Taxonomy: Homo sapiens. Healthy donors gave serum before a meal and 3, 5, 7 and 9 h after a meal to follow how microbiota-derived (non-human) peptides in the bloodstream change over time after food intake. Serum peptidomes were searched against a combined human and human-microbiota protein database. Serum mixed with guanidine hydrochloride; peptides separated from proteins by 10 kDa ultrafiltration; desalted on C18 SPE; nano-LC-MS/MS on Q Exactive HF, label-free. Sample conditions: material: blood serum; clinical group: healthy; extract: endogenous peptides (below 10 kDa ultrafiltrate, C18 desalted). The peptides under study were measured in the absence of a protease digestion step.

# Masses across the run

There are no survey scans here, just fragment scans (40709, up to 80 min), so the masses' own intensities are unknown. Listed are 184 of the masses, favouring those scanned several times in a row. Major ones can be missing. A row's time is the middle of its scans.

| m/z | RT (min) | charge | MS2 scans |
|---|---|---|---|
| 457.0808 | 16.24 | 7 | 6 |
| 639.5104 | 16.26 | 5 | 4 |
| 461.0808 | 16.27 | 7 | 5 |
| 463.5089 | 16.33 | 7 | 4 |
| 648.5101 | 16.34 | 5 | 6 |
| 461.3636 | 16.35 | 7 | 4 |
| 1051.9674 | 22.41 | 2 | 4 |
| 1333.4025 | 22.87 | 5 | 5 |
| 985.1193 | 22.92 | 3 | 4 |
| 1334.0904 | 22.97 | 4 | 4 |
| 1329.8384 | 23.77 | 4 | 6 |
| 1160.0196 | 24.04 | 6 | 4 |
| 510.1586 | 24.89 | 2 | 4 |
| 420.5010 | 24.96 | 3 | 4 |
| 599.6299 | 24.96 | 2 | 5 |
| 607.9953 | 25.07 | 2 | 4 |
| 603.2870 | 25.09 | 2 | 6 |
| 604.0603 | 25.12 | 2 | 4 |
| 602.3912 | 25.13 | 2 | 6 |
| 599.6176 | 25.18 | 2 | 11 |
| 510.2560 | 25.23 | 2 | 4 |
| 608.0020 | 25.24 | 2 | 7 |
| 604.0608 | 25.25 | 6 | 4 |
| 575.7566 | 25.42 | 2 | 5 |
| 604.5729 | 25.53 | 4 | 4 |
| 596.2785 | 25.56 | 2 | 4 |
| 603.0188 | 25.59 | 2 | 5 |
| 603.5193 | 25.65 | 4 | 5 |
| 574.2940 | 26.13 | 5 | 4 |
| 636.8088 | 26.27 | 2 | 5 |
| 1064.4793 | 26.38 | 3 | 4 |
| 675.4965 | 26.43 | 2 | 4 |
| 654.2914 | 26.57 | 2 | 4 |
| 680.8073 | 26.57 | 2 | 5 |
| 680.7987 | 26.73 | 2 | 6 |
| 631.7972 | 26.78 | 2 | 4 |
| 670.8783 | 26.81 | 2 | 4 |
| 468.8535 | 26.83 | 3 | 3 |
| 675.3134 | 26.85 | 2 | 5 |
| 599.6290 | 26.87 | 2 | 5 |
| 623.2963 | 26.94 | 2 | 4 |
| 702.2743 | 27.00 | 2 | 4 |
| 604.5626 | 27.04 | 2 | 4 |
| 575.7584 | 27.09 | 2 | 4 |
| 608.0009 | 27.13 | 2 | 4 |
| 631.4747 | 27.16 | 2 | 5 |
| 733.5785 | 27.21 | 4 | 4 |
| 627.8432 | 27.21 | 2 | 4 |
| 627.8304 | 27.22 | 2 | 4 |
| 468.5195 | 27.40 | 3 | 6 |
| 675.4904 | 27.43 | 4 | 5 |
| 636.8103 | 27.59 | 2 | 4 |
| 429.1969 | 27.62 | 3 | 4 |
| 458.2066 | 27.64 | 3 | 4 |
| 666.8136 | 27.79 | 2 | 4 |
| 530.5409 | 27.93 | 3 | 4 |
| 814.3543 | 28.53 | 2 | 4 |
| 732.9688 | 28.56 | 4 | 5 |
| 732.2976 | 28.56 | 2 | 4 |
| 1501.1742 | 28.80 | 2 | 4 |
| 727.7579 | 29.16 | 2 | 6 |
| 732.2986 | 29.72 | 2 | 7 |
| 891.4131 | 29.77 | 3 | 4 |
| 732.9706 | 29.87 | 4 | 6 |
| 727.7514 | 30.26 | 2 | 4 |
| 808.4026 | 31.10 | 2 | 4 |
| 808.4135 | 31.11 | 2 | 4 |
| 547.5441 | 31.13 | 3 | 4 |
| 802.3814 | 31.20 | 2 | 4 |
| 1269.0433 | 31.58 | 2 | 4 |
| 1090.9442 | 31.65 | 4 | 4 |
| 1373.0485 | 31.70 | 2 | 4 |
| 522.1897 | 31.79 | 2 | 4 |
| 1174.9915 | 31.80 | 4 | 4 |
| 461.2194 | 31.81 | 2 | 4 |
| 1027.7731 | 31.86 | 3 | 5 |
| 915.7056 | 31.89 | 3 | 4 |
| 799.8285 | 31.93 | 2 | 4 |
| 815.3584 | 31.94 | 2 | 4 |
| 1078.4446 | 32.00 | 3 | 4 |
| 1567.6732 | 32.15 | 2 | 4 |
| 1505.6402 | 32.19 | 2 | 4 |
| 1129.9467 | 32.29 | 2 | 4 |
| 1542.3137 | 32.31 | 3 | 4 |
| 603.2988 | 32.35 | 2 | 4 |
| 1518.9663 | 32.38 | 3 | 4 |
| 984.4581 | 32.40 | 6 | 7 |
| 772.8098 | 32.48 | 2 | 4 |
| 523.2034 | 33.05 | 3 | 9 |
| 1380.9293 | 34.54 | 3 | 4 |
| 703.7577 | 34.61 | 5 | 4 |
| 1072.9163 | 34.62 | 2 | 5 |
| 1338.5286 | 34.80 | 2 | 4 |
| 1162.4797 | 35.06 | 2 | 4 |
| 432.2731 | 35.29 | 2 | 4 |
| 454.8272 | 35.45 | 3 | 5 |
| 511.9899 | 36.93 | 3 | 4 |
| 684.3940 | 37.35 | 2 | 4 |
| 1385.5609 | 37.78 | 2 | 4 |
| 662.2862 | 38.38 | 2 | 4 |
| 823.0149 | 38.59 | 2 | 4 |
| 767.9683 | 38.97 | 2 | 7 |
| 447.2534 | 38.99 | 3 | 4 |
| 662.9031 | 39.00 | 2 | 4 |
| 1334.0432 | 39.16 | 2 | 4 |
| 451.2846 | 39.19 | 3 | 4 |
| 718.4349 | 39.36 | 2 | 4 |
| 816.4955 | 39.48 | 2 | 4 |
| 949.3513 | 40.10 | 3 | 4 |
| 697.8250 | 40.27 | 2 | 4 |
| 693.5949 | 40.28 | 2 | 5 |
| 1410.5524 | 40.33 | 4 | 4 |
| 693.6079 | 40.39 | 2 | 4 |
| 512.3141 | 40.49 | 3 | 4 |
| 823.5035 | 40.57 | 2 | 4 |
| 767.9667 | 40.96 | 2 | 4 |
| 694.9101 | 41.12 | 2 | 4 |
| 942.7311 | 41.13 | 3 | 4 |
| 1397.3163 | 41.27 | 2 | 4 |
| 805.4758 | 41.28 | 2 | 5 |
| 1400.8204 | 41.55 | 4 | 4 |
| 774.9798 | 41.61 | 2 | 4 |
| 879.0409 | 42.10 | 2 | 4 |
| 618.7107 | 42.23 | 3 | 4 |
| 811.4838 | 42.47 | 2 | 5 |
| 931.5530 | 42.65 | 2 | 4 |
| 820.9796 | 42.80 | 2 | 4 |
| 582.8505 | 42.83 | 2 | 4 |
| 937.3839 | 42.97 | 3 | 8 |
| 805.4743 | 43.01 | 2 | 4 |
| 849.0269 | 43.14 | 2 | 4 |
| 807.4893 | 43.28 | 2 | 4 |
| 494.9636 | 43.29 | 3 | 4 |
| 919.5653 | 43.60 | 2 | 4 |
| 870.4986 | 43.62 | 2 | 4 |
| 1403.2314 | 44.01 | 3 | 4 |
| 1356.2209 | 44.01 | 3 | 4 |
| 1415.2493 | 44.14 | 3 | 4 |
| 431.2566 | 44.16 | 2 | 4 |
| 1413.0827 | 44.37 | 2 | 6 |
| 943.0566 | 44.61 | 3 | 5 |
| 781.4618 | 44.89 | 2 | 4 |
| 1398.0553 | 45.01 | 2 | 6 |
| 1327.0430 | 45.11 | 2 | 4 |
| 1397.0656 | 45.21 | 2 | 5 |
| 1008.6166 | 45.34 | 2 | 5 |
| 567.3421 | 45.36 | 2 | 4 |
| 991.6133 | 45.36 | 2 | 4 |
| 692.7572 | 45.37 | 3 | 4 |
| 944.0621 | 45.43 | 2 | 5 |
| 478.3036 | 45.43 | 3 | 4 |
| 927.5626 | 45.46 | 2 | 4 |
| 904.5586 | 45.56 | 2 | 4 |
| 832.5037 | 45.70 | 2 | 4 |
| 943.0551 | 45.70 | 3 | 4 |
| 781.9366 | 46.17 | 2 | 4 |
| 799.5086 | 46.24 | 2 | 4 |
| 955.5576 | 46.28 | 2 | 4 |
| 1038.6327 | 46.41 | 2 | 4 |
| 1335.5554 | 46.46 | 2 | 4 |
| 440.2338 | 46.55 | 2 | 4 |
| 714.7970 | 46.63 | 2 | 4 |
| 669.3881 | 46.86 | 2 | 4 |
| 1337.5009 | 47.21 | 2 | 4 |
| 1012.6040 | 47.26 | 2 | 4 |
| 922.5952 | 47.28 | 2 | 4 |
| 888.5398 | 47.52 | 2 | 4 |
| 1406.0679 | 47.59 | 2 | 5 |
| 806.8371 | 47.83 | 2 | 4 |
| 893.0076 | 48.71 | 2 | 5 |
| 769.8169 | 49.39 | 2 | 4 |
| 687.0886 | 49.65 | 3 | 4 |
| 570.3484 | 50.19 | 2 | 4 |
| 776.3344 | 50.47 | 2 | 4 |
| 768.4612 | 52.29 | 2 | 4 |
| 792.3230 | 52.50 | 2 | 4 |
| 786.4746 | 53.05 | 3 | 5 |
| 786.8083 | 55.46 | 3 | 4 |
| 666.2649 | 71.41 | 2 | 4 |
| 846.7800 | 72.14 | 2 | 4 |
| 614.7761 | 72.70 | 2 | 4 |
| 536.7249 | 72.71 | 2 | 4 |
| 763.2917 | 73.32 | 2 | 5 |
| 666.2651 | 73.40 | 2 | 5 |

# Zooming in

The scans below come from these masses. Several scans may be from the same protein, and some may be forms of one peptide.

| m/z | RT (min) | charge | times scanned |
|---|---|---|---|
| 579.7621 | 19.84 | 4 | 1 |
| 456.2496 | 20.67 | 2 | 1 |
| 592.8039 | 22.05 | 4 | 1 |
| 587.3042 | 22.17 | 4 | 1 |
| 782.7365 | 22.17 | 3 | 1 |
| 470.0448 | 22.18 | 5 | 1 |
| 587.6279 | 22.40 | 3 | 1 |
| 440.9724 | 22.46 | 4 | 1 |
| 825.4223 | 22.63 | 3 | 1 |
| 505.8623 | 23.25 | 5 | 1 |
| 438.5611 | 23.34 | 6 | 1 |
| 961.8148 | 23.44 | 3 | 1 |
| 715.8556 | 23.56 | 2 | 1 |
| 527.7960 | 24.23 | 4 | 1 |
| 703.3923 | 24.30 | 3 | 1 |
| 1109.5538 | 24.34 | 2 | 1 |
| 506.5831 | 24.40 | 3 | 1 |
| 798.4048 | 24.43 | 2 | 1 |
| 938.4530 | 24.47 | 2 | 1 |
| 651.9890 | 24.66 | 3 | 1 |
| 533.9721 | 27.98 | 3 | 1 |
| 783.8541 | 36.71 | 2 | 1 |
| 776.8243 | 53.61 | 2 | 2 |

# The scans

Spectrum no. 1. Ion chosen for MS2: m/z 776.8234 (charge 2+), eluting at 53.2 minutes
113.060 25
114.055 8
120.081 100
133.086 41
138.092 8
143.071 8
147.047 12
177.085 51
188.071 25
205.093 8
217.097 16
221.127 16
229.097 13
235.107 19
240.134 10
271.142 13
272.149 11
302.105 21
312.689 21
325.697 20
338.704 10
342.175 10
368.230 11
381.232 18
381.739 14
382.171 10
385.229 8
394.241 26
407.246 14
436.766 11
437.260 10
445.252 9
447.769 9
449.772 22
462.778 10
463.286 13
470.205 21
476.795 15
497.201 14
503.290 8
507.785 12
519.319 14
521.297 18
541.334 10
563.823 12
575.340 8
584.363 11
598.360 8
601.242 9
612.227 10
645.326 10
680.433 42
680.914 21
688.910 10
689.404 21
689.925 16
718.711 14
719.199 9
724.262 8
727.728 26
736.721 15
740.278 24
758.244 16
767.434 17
Peak assignments: none made
Best hit: none found

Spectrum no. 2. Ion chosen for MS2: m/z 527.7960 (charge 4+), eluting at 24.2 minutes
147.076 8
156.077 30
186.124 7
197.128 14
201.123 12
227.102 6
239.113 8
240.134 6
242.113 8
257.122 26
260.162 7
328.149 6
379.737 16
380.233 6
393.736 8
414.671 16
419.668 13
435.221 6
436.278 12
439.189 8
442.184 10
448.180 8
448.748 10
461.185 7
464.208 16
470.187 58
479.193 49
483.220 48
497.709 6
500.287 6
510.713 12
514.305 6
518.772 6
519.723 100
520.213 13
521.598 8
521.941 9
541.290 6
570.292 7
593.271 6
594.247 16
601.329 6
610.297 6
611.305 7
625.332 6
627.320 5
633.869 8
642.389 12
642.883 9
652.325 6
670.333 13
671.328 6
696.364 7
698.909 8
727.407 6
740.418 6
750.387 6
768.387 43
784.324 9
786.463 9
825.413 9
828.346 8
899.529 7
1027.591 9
Peak assignments:
* 156.077 = y1 +H
* 257.122 = y2 +T
* 483.220 = y4 +PE
* 242.113 = y4(2+)
* 825.413 = y7 +LTQ
* 541.290 = y9(2+) +KQ
* 186.124 = b2 +GK
* 786.463 = b7
* 393.736 = b7(2+)
* 899.529 = b8 +L
* 1027.591 = b9 +Q
* 514.305 = b9(2+)
* 642.389 = b11(2+) +KQ
* 239.113 = y2-18
* 593.271 = y5-18
* 594.247 = y5-17
* 633.869 = b11-17(2+)
* 328.149 = PET internal
Best hit: GKLRSPFLQKQLTQPETH (90%)
From: Drebrin-like protein (DBNL, Q9UJU6)

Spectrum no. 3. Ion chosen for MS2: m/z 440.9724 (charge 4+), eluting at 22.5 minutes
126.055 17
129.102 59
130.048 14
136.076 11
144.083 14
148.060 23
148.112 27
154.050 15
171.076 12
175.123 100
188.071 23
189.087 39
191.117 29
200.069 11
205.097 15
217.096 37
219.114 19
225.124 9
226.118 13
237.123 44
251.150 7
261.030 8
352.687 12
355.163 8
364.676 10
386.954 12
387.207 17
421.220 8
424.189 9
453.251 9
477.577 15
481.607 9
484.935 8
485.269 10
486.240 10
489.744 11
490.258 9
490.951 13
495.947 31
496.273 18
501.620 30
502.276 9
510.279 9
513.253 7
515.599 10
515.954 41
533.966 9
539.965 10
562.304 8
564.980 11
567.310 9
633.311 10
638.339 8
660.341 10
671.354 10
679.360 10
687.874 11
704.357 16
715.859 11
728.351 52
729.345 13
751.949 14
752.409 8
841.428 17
Peak assignments:
* 513.253 = y4
* 728.351 = y7 +GSA
* 364.676 = y7(2+)
* 841.428 = y8 +I
* 421.220 = y8(2+)
* 489.744 = y9(2+) +H
* 660.341 = y12(2+) +EVL
* 515.599 = y14(3+) +PQ
* 386.954 = y14(4+)
* 715.859 = y13-17(2+)
* 424.189 = b4-18
* 189.087 = a2
* 387.207 = y14(4+) isotope
Best hit: SEPQEVLHIGSAHNRS (90%)
From: PDZ and LIM domain protein 1 (PDLIM1, O00151)

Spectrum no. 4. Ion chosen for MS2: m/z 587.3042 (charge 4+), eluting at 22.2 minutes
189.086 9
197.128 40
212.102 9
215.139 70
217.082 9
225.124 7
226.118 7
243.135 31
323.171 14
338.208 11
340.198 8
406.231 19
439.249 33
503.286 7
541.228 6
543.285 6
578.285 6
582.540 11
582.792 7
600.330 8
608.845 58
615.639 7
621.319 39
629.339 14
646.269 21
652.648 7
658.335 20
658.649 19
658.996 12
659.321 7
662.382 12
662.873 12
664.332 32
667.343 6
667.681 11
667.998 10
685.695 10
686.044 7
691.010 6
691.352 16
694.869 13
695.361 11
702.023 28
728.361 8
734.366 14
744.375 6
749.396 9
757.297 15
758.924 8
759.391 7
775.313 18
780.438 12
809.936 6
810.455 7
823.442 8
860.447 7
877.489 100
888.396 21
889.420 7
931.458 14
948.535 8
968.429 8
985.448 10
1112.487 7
Peak assignments:
* 780.438 = y7
* 877.489 = y8 +P
* 439.249 = y8(2+)
* 608.845 = y11(2+) +PNK
* 406.231 = y11(3+)
* 694.869 = y13(2+) +GD
* 758.924 = y14(2+) +K
* 823.442 = y15(2+) +E
* 621.319 = y17(3+) +SE
* 664.332 = y18(3+) +E
* 702.023 = y19(3+) +L
* 243.135 = b2 +EI
* 600.330 = y11-17(2+)
* 225.124 = b2-18
* 338.208 = b3-18
* 215.139 = a2
* 189.086 = ES-28 internal
* 212.102 = PN internal
* 217.082 = ES internal
* 340.198 = PNK internal
Best hit: EILESEEKGDPNKPSGFRSVK (99%)
From: PDZ and LIM domain protein 1 (PDLIM1, O00151)

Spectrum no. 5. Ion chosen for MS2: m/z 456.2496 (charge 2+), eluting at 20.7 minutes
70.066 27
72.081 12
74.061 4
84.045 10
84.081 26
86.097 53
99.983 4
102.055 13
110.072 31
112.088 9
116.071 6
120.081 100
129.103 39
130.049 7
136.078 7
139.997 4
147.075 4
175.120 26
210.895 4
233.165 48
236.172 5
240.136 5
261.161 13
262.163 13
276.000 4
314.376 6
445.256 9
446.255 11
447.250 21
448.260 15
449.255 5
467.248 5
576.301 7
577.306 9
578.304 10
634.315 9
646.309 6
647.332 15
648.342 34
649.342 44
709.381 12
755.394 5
Peak assignments: none made
Best hit: none found

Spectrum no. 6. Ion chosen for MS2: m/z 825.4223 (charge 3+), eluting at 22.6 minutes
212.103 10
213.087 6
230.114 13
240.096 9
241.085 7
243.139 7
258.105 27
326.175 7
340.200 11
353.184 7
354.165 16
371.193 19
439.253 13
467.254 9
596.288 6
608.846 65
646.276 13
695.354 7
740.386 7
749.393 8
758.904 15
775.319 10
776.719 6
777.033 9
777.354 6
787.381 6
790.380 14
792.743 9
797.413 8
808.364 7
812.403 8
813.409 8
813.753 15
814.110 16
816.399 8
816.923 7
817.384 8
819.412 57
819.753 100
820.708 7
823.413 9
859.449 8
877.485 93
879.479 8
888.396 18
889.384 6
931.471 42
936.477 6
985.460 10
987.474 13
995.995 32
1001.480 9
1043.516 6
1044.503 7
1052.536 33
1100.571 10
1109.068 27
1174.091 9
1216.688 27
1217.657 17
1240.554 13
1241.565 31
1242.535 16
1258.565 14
Against scan 4, this peptide measures about 128.06 Da heavier. The peaks in common include that scan's y8, y8(2+) and y11(2+). Moved by the same mass, divided by the ion's charge: that scan's b2 to 371.193 (b3 here), y13(2+) to 758.904 (y14(2+) here).
Peak assignments:
* 877.485 = y8
* 439.253 = y8(2+)
* 1216.688 = y11 +PNK
* 608.846 = y11(2+)
* 758.904 = y14(2+) +KGD
* 931.471 = y17(2+) +SEE
* 995.995 = y18(2+) +E
* 1052.536 = y19(2+) +L
* 1109.068 = y20(2+) +I
* 258.105 = b2 +QE
* 371.193 = b3 +I
* 1258.565 = b11
* 987.474 = y18-17(2+)
* 1043.516 = y19-18(2+)
* 1100.571 = y20-17(2+)
* 240.096 = b2-18
* 241.085 = b2-17
* 353.184 = b3-18
* 354.165 = b3-17
* 467.254 = b4-17
* 596.288 = b5-17
* 1240.554 = b11-18
* 1241.565 = b11-17
* 790.380 = b14-18(2+)
* 230.114 = a2
* 819.412 = parent-18(3+)
* 819.753 = parent-17(3+)
* 212.103 = PN internal
* 213.087 = DP internal
* 340.200 = PNK internal
Best hit: QEILESEEKGDPNKPSGFRSVK (90%)
From: PDZ and LIM domain protein 1 (PDLIM1, O00151)

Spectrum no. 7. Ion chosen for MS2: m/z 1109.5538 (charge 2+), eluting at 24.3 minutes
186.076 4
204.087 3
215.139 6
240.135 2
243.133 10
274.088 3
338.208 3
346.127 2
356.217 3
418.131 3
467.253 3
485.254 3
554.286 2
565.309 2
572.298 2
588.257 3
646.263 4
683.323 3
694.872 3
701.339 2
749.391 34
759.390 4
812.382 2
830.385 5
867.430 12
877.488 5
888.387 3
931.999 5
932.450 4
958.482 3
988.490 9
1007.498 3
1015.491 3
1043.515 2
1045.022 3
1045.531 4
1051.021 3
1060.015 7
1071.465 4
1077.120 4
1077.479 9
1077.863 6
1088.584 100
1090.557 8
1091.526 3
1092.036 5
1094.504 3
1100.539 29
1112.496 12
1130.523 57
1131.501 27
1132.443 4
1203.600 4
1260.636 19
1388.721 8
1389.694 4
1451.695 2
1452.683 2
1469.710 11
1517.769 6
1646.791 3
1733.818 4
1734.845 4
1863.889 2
Against scan 4, the neutral mass is about 128.09 Da lighter. The peaks in common include scan 4's b2. Moved by the same mass, divided by the ion's charge: scan 4's y8 to 749.391 (y7 here), y14(2+) to 694.872 (y13(2+) here), y15(2+) to 759.390 (y14(2+) here).
Peak assignments:
* 565.309 = y5
* 749.391 = y7 +PS
* 877.488 = y8 +K
* 1088.584 = y10 +PN
* 1203.600 = y11 +D
* 1260.636 = y12 +G
* 1388.721 = y13 +K
* 694.872 = y13(2+)
* 1517.769 = y14 +E
* 759.390 = y14(2+)
* 1646.791 = y15 +E
* 1733.818 = y16 +S
* 867.430 = y16(2+)
* 988.490 = y18(2+) +LE
* 1045.022 = y19(2+) +I
* 243.133 = b2 +EI
* 356.217 = b3 +L
* 485.254 = b4 +E
* 572.298 = b5 +S
* 701.339 = b6 +E
* 830.385 = b7 +E
* 958.482 = b8 +K
* 1015.491 = b9 +G
* 1130.523 = b10 +D
* 1469.710 = b13 +PNK
* 1007.498 = b18(2+)
* 1051.021 = b19(2+) +S
* 338.208 = b3-18
* 467.253 = b4-18
* 554.286 = b5-18
* 683.323 = b6-18
* 812.382 = b7-18
* 1112.496 = b10-18
* 1451.695 = b13-18
* 1452.683 = b13-17
* 215.139 = a2
* 1100.539 = parent-18(2+)
* 346.127 = ESE internal
* 1045.531 = y19(2+) isotope
Best hit: EILESEEKGDPNKPSGFRSV (99%)
From: PDZ and LIM domain protein 1 (PDLIM1, O00151)

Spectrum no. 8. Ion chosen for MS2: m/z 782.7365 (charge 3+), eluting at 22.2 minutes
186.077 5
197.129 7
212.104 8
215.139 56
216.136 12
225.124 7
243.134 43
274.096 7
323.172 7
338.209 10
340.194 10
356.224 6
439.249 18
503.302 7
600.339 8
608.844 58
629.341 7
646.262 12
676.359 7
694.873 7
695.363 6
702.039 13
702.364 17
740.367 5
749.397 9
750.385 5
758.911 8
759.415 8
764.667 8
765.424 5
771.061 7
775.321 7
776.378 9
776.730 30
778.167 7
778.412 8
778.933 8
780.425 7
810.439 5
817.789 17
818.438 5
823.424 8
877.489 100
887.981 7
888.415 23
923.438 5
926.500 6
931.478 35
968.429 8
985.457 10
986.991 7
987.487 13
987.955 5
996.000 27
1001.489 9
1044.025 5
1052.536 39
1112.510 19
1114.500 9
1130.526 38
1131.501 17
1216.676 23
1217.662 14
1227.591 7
Same neutral mass as scan 4, at another charge and at about the same time. The peaks in common include that scan's b2, y7, y8, y8(2+), y11(2+), y13(2+), y14(2+) and y15(2+).
Peak assignments:
* 780.425 = y7
* 877.489 = y8 +P
* 439.249 = y8(2+)
* 503.302 = y9(2+) +K
* 1216.676 = y11 +PN
* 608.844 = y11(2+)
* 694.873 = y13(2+) +GD
* 758.911 = y14(2+) +K
* 823.424 = y15(2+) +E
* 931.478 = y17(2+) +SE
* 996.000 = y18(2+) +E
* 1052.536 = y19(2+) +L
* 243.134 = b2 +EI
* 356.224 = b3 +L
* 1130.526 = b10
* 1227.591 = b11 +P
* 600.339 = y11-17(2+)
* 986.991 = y18-18(2+)
* 987.487 = y18-17(2+)
* 1044.025 = y19-17(2+)
* 225.124 = b2-18
* 338.209 = b3-18
* 1112.510 = b10-18
* 215.139 = a2
* 776.730 = parent-18(3+)
* 212.104 = PN internal
* 759.415 = y14(2+) isotope
Best hit: EILESEEKGDPNKPSGFRSVK (99%)
From: PDZ and LIM domain protein 1 (PDLIM1, O00151)

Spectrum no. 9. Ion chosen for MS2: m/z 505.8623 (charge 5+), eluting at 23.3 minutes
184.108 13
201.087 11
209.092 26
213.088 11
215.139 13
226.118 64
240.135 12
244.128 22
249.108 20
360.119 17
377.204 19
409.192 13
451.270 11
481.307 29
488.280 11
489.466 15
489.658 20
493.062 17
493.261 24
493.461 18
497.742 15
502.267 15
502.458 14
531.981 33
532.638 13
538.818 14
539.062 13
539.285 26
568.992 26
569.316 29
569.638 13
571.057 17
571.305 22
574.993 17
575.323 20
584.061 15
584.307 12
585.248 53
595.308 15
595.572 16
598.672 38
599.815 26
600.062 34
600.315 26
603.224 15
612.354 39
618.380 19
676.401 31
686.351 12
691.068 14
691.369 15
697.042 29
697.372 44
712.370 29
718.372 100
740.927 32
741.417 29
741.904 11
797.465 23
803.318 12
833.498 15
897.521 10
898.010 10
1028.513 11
Peak assignments:
* 249.108 = y2 +TE
* 377.204 = y3 +K
* 618.380 = y5 +LK
* 833.498 = y7 +SK
* 481.307 = y8(2+) +K
* 538.818 = y9(2+) +D
* 612.354 = y10(2+) +F
* 676.401 = y11(2+) +K
* 451.270 = y11(3+)
* 740.927 = y12(2+) +E
* 797.465 = y13(2+) +I
* 531.981 = y13(3+)
* 574.993 = y14(3+) +E
* 897.521 = y15(2+) +A
* 598.672 = y15(3+)
* 718.372 = y18(3+) +PDM[Oxidation]
* 585.248 = b5
* 803.318 = b7 +M[Oxidation]A
* 488.280 = y4-17
* 493.062 = parent-64(5+)
* 502.267 = parent-18(5+)
* 502.458 = parent-17(5+)
* 493.261 = parent-64(5+) isotope
* 493.461 = parent-64(5+) 2nd isotope
* 575.323 = y14(3+) isotope
Best hit: [Acetyl]-SDKPDM[Oxidation]AEIEKFDKSKLKKTE (99%)
From: Thymosin beta-4 (TMSB4X, P62328)

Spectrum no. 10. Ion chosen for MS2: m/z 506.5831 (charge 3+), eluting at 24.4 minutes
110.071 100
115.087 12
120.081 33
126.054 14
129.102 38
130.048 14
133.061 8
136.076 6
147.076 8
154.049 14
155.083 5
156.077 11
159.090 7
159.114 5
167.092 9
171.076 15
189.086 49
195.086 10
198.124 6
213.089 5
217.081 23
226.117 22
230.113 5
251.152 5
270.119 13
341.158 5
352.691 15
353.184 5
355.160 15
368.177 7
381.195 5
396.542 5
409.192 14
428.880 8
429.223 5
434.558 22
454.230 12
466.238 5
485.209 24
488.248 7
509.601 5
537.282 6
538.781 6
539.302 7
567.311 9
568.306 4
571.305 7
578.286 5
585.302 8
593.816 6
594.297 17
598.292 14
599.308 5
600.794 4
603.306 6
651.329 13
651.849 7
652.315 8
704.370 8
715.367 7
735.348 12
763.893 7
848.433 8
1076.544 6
Relative to scan 3, this peptide measures about 243.13 Da lighter. Shifted by that mass, divided by the ion's charge: that scan's y4 to 270.119 (y2 here), y7 to 485.209 (y5 here), y8 to 598.292 (y6 here), y9(2+) to 368.177 (y7(2+) here), y12(2+) to 538.781 (y10(2+) here).
Peak assignments:
* 133.061 = y1 +N
* 270.119 = y2 +H
* 341.158 = y3 +A
* 485.209 = y5 +GS
* 598.292 = y6 +I
* 735.348 = y7 +H
* 368.177 = y7(2+)
* 848.433 = y8 +L
* 1076.544 = y10 +EV
* 538.781 = y10(2+)
* 651.329 = y12(2+) +PQ
* 434.558 = y12(3+)
* 217.081 = b2 +SE
* 594.297 = y11-17(2+)
* 189.086 = a2
* 355.160 = EPQ internal
* 454.230 = PQEV internal
* 567.311 = PQEVL internal
* 704.370 = PQEVLH internal
* 110.071 = Imm-H
Best hit: SEPQEVLHIGSAHN (99%)
From: PDZ and LIM domain protein 1 (PDLIM1, O00151)

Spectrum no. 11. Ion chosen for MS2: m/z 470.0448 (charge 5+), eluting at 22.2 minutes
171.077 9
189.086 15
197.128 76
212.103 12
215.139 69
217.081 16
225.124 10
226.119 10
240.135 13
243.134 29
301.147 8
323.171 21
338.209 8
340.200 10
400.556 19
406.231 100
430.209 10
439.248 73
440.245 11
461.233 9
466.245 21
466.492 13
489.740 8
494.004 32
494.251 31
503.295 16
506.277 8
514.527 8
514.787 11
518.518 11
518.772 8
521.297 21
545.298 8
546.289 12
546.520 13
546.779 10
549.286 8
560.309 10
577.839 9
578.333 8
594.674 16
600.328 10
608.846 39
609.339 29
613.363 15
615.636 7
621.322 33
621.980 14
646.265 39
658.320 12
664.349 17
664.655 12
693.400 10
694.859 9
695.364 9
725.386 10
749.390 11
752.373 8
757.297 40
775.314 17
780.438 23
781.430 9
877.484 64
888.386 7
The same neutral mass as scan 8, at another charge and at about the same time. Recurring here: scan 8's b2, y7, y8, y8(2+), y9(2+), y11(2+) and y13(2+).
Peak assignments:
* 693.400 = y6
* 780.438 = y7 +S
* 877.484 = y8 +P
* 439.248 = y8(2+)
* 503.295 = y9(2+) +K
* 560.309 = y10(2+) +N
* 608.846 = y11(2+) +P
* 406.231 = y11(3+)
* 694.859 = y13(2+) +GD
* 506.277 = y14(3+) +K
* 549.286 = y15(3+) +E
* 621.322 = y17(3+) +SE
* 243.134 = b2 +EI
* 600.328 = y11-17(2+)
* 225.124 = b2-18
* 338.209 = b3-18
* 215.139 = a2
* 189.086 = ES-28 internal
* 212.103 = PN internal
* 217.081 = ES internal
* 340.200 = PNK internal
* 695.364 = y13(2+) isotope
Best hit: EILESEEKGDPNKPSGFRSVK (99%)
From: PDZ and LIM domain protein 1 (PDLIM1, O00151)

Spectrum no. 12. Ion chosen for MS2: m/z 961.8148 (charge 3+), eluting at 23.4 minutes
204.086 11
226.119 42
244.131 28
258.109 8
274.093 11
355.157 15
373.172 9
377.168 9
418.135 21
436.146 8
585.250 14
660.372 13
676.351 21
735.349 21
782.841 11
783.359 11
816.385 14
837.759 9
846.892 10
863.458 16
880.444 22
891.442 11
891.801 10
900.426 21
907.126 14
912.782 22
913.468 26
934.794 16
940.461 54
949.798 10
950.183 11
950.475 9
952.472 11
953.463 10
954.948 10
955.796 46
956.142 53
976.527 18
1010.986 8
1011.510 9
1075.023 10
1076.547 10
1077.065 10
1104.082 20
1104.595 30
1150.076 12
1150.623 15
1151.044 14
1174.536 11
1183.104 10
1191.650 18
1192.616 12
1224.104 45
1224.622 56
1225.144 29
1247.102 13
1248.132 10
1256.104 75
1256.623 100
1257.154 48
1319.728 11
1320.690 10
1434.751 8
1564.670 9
Against scan 9, this peptide measures about 358.15 Da heavier. Shared peaks include that scan's b5. Shifted by that mass, divided by the ion's charge: that scan's y3 to 735.349 (y6 here), y5 to 976.527 (y8 here), y7 to 1191.650 (y10 here), y8(2+) to 660.372 (y11(2+) here), y18(3+) to 837.759 (y21(3+) here).
Peak assignments:
* 377.168 = y3 +TQE
* 735.349 = y6 +KTE
* 863.458 = y7 +K
* 976.527 = y8 +L
* 1191.650 = y10 +SK
* 1319.728 = y11 +K
* 660.372 = y11(2+)
* 1150.076 = y19(2+)
* 837.759 = y21(3+) +PD
* 373.172 = b3 +[Acetyl]-SDK
* 585.250 = b5 +PD
* 1564.670 = b13
* 782.841 = b13(2+)
* 846.892 = b14(2+) +K
* 1010.986 = b17(2+) +SKL
* 258.109 = y2-18
* 355.157 = b3-18
* 955.796 = parent-18(3+)
* 956.142 = parent-17(3+)
Best hit: [Acetyl]-SDKPDM[Oxidation]AEIEKFDKSKLKKTETQE (90%)
From: Thymosin beta-4 (TMSB4X, P62328)

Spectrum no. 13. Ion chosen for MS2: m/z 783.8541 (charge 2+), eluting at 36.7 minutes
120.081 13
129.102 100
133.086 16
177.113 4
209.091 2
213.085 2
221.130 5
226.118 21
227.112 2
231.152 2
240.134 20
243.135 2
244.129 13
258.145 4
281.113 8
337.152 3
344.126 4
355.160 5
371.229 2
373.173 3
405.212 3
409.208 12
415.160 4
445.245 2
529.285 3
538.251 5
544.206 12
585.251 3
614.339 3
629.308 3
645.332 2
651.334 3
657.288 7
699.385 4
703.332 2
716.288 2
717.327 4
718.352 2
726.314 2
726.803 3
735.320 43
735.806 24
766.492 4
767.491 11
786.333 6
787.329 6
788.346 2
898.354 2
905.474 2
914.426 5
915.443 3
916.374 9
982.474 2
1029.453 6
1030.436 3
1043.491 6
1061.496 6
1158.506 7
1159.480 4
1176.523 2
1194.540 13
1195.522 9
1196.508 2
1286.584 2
Peak assignments:
* 281.113 = y2 +FD
* 409.208 = y3 +K
* 538.251 = y4 +E
* 651.334 = y5 +I
* 1194.540 = y10
* 373.173 = b3 +[Acetyl]-SDK
* 585.251 = b5 +PD
* 716.288 = b6 +M
* 787.329 = b7 +A
* 916.374 = b8 +E
* 1029.453 = b9 +I
* 1158.506 = b10 +E
* 1286.584 = b11 +K
* 717.327 = b12(2+) +F
* 1176.523 = y10-18
* 355.160 = b3-18
* 898.354 = b8-18
* 344.126 = PDM internal
* 371.229 = IEK internal
* 405.212 = EKF internal
* 544.206 = PDMAE internal
* 657.288 = PDMAEI internal
* 120.081 = Imm-F
Best hit: [Acetyl]-SDKPDMAEIEKFD (95%)
From: Thymosin beta-4 (TMSB4X, P62328)

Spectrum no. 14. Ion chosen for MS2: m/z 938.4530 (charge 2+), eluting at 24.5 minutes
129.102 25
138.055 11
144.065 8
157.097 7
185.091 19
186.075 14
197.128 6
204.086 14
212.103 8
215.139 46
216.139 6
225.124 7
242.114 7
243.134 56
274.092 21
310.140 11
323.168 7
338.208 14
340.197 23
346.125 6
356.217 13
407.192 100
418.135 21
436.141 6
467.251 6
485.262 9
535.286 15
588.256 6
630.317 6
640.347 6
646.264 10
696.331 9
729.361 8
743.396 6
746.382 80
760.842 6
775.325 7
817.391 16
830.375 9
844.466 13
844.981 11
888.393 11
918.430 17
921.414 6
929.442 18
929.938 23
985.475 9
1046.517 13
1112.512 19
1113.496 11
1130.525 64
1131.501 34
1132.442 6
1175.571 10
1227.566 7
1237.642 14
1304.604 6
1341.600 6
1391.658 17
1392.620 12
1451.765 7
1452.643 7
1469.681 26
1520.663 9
Relative to scan 7, the neutral mass is about 342.20 Da lighter. Recurring here: that scan's b2, b3, b4, b7 and b10. Moved by the same mass: that scan's y7 to 407.192 (y4 here), y8 to 535.286 (y5 here), y10 to 746.382 (y7 here), y12 to 918.430 (y9 here), y13 to 1046.517 (y10 here).
Peak assignments:
* 310.140 = y3 +SGF
* 407.192 = y4 +P
* 535.286 = y5 +K
* 746.382 = y7 +PN
* 918.430 = y9 +GD
* 1046.517 = y10 +K
* 1175.571 = y11 +E
* 1304.604 = y12 +E
* 1391.658 = y13 +S
* 696.331 = y13(2+)
* 1520.663 = y14 +E
* 760.842 = y14(2+)
* 817.391 = y15(2+) +L
* 243.134 = b2 +EI
* 356.217 = b3 +L
* 485.262 = b4 +E
* 830.375 = b7 +SEE
* 1130.525 = b10 +KGD
* 1227.566 = b11 +P
* 1341.600 = b12 +N
* 729.361 = y7-17
* 225.124 = b2-18
* 338.208 = b3-18
* 467.251 = b4-18
* 1112.512 = b10-18
* 1113.496 = b10-17
* 215.139 = a2
* 929.442 = parent-18(2+)
* 929.938 = parent-17(2+)
* 157.097 = PS-28 internal
* 185.091 = PS internal
* 212.103 = PN internal
* 242.114 = PSG internal
* 340.197 = PNK internal
* 346.125 = ESE internal
Best hit: EILESEEKGDPNKPSGF (99%)
From: PDZ and LIM domain protein 1 (PDLIM1, O00151)

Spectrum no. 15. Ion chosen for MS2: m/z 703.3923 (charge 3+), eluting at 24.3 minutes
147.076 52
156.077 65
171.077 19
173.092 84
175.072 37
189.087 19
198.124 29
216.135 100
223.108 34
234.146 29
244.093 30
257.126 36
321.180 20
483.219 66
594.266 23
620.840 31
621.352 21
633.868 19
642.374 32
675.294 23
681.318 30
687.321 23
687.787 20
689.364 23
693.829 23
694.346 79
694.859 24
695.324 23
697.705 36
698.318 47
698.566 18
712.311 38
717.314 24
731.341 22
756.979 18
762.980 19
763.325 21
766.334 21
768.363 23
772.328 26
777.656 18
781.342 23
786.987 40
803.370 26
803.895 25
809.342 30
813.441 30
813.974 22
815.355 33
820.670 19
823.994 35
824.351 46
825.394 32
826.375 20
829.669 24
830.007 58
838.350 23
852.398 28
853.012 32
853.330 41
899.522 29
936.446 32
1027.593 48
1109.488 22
Same neutral mass as scan 2, at another charge and at about the same time. Shared peaks include scan 2's b9, b11(2+), y1, y2 and y4.
Peak assignments:
* 156.077 = y1 +H
* 257.126 = y2 +T
* 483.219 = y4 +PE
* 712.311 = y6 +TQ
* 825.394 = y7 +L
* 1027.593 = b9
* 642.374 = b11(2+) +KQ
* 936.446 = y8-17
* 633.868 = b11-17(2+)
* 853.012 = b15-18(2+)
* 697.705 = parent-17(3+)
Best hit: GKLRSPFLQKQLTQPETH (90%)
From: Drebrin-like protein (DBNL, Q9UJU6)

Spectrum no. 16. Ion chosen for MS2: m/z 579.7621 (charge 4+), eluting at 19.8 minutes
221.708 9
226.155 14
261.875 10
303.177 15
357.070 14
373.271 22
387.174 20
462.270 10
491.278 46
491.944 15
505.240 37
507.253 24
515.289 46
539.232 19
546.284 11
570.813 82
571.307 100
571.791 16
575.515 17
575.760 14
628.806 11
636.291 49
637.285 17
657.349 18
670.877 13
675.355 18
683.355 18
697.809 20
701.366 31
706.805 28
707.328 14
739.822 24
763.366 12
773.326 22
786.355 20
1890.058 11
Peak assignments:
* 303.177 = y2 +RQ
* 505.240 = y4 +SD
* 636.291 = y5 +M
* 773.326 = y6 +H
* 387.174 = y6(2+)
* 739.822 = y13(2+)
* 539.232 = y14(3+) +H
* 701.366 = b6
* 683.355 = b6-18
* 706.805 = b13-18(2+)
* 763.366 = b14-18(2+)
* 575.515 = parent-17(4+)
Best hit: SQRDLTHSDSESSLHMSDRQ (90%)
From: Stromal interaction molecule 1 (STIM1, Q13586)

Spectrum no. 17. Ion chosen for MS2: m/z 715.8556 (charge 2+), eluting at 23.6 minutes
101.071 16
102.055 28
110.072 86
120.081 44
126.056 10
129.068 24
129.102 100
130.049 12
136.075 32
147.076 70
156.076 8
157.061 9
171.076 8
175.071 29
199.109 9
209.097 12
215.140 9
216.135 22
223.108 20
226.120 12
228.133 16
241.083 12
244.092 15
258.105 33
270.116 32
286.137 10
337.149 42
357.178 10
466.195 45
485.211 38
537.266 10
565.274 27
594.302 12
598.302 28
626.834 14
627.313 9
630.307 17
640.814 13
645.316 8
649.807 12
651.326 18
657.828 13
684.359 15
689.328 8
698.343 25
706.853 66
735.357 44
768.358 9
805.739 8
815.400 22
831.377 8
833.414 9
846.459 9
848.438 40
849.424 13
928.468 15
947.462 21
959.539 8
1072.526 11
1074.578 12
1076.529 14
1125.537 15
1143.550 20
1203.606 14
Against scan 10, the neutral mass is about 87.03 Da lighter. Shared peaks include that scan's y2, y5, y6, y7, y8, y10 and y12(2+).
Peak assignments:
* 270.116 = y2 +HN
* 485.211 = y5 +GSA
* 598.302 = y6 +I
* 735.357 = y7 +H
* 848.438 = y8 +L
* 1076.529 = y10 +EV
* 651.326 = y12(2+) +PQ
* 833.414 = b7
* 594.302 = y11-17(2+)
* 337.149 = b3-18
* 466.195 = b4-18
* 815.400 = b7-18
* 1072.526 = b10-18
* 537.266 = b10-17(2+)
* 640.814 = b12-18(2+)
* 102.055 = a1
* 199.109 = a2
* 706.853 = parent-18(2+)
* 226.120 = PQ internal
* 357.178 = QEV internal
* 101.071 = Imm-Q
* 110.072 = Imm-H
Best hit: EPQEVLHIGSAHN (99%)
From: PDZ and LIM domain protein 1 (PDLIM1, O00151)

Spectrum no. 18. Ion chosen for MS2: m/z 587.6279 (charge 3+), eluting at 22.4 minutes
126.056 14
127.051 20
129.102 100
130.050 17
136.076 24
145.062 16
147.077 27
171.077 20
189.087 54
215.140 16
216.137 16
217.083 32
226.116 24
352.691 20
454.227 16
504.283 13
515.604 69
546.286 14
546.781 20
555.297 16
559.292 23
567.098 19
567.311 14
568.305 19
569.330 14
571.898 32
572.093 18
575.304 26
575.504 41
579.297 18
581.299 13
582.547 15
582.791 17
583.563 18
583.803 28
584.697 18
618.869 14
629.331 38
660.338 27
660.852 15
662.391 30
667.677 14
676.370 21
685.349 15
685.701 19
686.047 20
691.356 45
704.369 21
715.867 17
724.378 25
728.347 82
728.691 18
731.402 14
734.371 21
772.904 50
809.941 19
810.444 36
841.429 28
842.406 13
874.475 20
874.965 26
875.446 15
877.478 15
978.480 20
The same neutral mass as scan 3, in a different charge state and at about the same time. The peaks in common include scan 3's y7, y8, y12(2+) and y14(3+).
Peak assignments:
* 728.347 = y7
* 841.429 = y8 +I
* 978.480 = y9 +H
* 546.286 = y10(2+) +L
* 660.338 = y12(2+) +EV
* 724.378 = y13(2+) +Q
* 772.904 = y14(2+) +P
* 515.604 = y14(3+)
* 217.083 = b2 +SE
* 715.867 = y13-17(2+)
* 189.087 = a2
* 454.227 = PQEV internal
* 567.311 = PQEVL internal
Best hit: SEPQEVLHIGSAHNRS (90%)
From: PDZ and LIM domain protein 1 (PDLIM1, O00151)

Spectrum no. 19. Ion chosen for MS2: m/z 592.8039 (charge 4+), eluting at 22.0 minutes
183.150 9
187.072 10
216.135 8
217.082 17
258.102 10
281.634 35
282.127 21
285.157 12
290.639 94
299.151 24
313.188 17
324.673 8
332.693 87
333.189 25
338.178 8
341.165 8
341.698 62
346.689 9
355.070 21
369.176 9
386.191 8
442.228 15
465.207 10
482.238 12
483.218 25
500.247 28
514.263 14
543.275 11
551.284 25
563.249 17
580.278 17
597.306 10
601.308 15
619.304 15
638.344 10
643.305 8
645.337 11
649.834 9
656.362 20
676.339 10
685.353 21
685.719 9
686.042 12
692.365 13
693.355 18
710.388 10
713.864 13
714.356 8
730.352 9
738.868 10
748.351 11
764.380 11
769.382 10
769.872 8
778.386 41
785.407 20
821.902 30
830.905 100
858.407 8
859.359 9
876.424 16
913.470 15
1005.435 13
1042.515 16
Peak assignments:
* 543.275 = y5
* 714.356 = b12(2+)
* 778.386 = b13(2+) +K
* 913.470 = b16(2+) +NGV
* 656.362 = y12-18(2+)
* 281.634 = b5-17(2+)
* 769.382 = b13-18(2+)
* 769.872 = b13-17(2+)
Best hit: QAHLETPDFQLFKNGVAQEPV (50%)
From: Alpha-1B-glycoprotein (A1BG, P04217), if the peptide is right

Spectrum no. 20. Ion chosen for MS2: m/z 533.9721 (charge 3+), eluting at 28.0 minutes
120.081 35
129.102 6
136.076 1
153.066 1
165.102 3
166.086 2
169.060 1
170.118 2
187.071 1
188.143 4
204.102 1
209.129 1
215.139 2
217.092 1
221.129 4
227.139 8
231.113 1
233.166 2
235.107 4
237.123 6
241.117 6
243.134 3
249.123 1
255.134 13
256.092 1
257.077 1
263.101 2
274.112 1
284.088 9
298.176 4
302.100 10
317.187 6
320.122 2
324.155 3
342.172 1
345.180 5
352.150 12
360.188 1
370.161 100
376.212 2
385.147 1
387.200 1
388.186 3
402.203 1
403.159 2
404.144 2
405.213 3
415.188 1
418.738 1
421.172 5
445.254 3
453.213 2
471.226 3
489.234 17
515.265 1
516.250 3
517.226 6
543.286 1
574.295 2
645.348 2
Peak assignments:
* 345.180 = b4
* 402.203 = b5 +G
* 342.172 = b8-17(2+)
Best hit: SGVTGARAAARRGLGSL (50%) or ITIKIHSKAFHASF (5%)
From: F-box and leucine-rich protein 22 (FBXL22, Q6P050), if the peptide is right

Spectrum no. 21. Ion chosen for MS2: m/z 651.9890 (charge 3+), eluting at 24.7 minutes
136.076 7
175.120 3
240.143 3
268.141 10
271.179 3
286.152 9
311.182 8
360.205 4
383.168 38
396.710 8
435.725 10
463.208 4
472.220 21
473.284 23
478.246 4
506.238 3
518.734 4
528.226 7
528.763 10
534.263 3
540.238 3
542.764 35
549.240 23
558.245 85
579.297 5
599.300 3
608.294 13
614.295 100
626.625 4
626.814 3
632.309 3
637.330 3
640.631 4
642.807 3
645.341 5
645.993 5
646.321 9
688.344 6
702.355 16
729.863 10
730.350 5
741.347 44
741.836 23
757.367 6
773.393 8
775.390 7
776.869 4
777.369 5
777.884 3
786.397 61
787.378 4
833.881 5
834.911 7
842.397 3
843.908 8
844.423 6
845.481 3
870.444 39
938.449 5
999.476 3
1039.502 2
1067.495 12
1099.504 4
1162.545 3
Peak assignments:
* 473.284 = y4
* 645.341 = y6 +GD
* 702.355 = y7 +G
* 773.393 = y8 +A
* 870.444 = y9 +P
* 435.725 = y9(2+)
* 999.476 = y10 +E
* 1162.545 = y11 +Y
* 688.344 = y13(2+) +GR
* 786.397 = y15(2+) +PV
* 843.908 = y16(2+) +D
* 268.141 = b2 +[Gln->pyro-Glu]-QR
* 383.168 = b3 +D
* 579.297 = b5 +PV
* 396.710 = b7(2+) +GR
* 478.246 = b8(2+) +Y
* 542.764 = b9(2+) +E
* 626.814 = b11(2+) +PA
* 741.347 = b14(2+) +GGD
* 776.869 = b15(2+) +A
* 833.881 = b16(2+) +N
* 271.179 = y2-17
* 777.884 = y15-17(2+)
* 834.911 = y16-18(2+)
* 775.390 = b7-17
* 938.449 = b8-17
* 1067.495 = b9-17
* 240.143 = a2
* 645.993 = parent-18(3+)
* 646.321 = parent-17(3+)
* 506.238 = GRYE internal
* 136.076 = Imm-Y
* 777.369 = b15(2+) isotope
Best hit: [Gln->pyro-Glu]-QRDPVGRYEPAGGDANRL (99%)
From: Latent-transforming growth factor beta-binding protein 2 (LTBP2, Q14767)

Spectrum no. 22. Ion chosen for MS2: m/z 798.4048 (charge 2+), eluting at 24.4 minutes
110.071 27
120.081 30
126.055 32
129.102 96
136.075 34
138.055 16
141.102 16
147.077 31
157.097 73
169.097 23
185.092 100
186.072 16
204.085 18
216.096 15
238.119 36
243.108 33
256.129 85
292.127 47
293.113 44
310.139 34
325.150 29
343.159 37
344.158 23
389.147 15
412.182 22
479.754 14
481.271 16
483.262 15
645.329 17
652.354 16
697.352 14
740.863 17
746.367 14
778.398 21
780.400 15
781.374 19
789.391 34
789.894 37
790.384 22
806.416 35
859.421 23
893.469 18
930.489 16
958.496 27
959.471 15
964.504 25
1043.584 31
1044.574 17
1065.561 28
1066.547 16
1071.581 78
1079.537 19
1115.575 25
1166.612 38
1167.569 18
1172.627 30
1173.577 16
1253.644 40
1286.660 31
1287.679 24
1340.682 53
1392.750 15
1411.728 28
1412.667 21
Peak assignments:
* 310.139 = y2 +QY
* 893.469 = y7
* 964.504 = y8 +A
* 1065.561 = y9 +T
* 1166.612 = y10 +T
* 1253.644 = y11 +S
* 1340.682 = y12 +S
* 1411.728 = y13 +A
* 185.092 = b2 +SP
* 256.129 = b3 +A
* 343.159 = b4 +S
* 859.421 = b9
* 958.496 = b10 +V
* 479.754 = b10(2+)
* 1071.581 = b11 +I
* 1172.627 = b12 +T
* 1286.660 = b13 +N
* 292.127 = y2-18
* 293.113 = y2-17
* 697.352 = y13-18(2+)
* 746.367 = y14-17(2+)
* 238.119 = b3-18
* 325.150 = b4-18
* 412.182 = b5-18
* 157.097 = a2
* 1043.584 = a11
* 789.391 = parent-18(2+)
* 789.894 = parent-17(2+)
* 141.102 = PA-28 internal
* 169.097 = PA internal
* 216.096 = TN internal
* 243.108 = NQ internal
* 344.158 = TNQ internal
* 136.075 = Imm-Y
Best hit: SPASSTTARVITNQY (99%)
From: PDZ and LIM domain protein 1 (PDLIM1, O00151)

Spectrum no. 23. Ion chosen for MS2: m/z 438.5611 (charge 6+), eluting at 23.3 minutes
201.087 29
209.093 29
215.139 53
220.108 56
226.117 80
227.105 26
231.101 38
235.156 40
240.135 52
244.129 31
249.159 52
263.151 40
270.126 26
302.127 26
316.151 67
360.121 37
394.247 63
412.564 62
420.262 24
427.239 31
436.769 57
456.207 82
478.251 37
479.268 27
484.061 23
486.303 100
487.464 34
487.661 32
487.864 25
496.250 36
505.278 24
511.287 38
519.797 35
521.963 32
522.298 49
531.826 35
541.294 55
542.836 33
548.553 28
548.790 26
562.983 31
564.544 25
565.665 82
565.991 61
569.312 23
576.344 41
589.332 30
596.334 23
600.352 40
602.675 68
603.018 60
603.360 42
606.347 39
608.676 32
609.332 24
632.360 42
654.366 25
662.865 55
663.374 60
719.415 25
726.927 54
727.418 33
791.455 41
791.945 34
Relative to scan 9, this peptide measures about 101.05 Da heavier. Shifted by that mass, divided by the ion's charge: scan 9's y3 to 478.251 (y4 here), y8(2+) to 531.826 (y9(2+) here), y9(2+) to 589.332 (y10(2+) here), y10(2+) to 662.865 (y11(2+) here), y11(2+) to 726.927 (y12(2+) here).
Peak assignments:
* 478.251 = y4
* 606.347 = y5 +K
* 531.826 = y9(2+)
* 589.332 = y10(2+) +D
* 662.865 = y11(2+) +F
* 726.927 = y12(2+) +K
* 791.455 = y13(2+) +E
* 565.665 = y14(3+) +I
* 608.676 = y15(3+) +E
* 632.360 = y16(3+) +A
* 231.101 = y2-18
* 654.366 = y11-17(2+)
* 227.105 = b4-17(2+)
* 360.121 = PDM[Oxidation] internal
* 456.207 = DKPD internal
Best hit: [Acetyl]-SDKPDM[Oxidation]AEIEKFDKSKLKKTET (90%)
From: Thymosin beta-4 (TMSB4X, P62328)

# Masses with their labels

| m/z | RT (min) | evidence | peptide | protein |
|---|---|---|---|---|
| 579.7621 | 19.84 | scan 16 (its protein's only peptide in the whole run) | SQRDLTHSDSESSLHMSDRQ | STIM1 (rests on one peptide) |
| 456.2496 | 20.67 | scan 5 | unknown | - |
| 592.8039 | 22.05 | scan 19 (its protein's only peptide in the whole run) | QAHLETPDFQLFKNGVAQEPV (only a guess) | A1BG, if the peptide is right (rests on one peptide) |
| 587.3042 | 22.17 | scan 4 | EILESEEKGDPNKPSGFRSVK | PDLIM1 |
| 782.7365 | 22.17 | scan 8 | EILESEEKGDPNKPSGFRSVK | PDLIM1 |
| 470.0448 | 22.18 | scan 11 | EILESEEKGDPNKPSGFRSVK | PDLIM1 |
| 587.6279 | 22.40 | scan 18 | SEPQEVLHIGSAHNRS | PDLIM1 |
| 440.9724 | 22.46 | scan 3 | SEPQEVLHIGSAHNRS | PDLIM1 |
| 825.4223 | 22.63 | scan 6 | QEILESEEKGDPNKPSGFRSVK | PDLIM1 |
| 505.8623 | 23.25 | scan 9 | [Acetyl]-SDKPDM[Oxidation]AEIEKFDKSKLKKTE | TMSB4X |
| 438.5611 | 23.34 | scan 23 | [Acetyl]-SDKPDM[Oxidation]AEIEKFDKSKLKKTET | TMSB4X |
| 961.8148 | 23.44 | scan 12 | [Acetyl]-SDKPDM[Oxidation]AEIEKFDKSKLKKTETQE | TMSB4X |
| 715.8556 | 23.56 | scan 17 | EPQEVLHIGSAHN | PDLIM1 |
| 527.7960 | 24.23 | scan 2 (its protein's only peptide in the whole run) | GKLRSPFLQKQLTQPETH | DBNL (rests on one peptide) |
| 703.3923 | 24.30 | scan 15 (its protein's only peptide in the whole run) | GKLRSPFLQKQLTQPETH | DBNL (rests on one peptide) |
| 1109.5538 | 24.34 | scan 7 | EILESEEKGDPNKPSGFRSV | PDLIM1 |
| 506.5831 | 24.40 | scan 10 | SEPQEVLHIGSAHN | PDLIM1 |
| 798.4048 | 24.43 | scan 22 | SPASSTTARVITNQY | PDLIM1 |
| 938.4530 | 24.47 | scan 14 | EILESEEKGDPNKPSGF | PDLIM1 |
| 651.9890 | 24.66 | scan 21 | [Gln->pyro-Glu]-QRDPVGRYEPAGGDANRL | LTBP2 |
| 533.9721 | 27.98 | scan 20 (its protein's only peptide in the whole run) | SGVTGARAAARRGLGSL (only a guess) | FBXL22, if the peptide is right (rests on one peptide) |
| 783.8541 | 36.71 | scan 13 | [Acetyl]-SDKPDMAEIEKFD | TMSB4X |
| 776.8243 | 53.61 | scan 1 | unknown | - |

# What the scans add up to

- Scans 3, 4, 6, 7, 8, 10, 11, 14, 17, 18 and 22: 8 peptides of PDZ and LIM domain protein 1 (PDLIM1, O00151). These scans cover residues 108-123, 130-144 and 220-241 of its 329 residues.
- Scans 9, 12, 13 and 23: 4 peptides of Thymosin beta-4 (TMSB4X, P62328). These scans cover residues 2-25 of its 44 residues.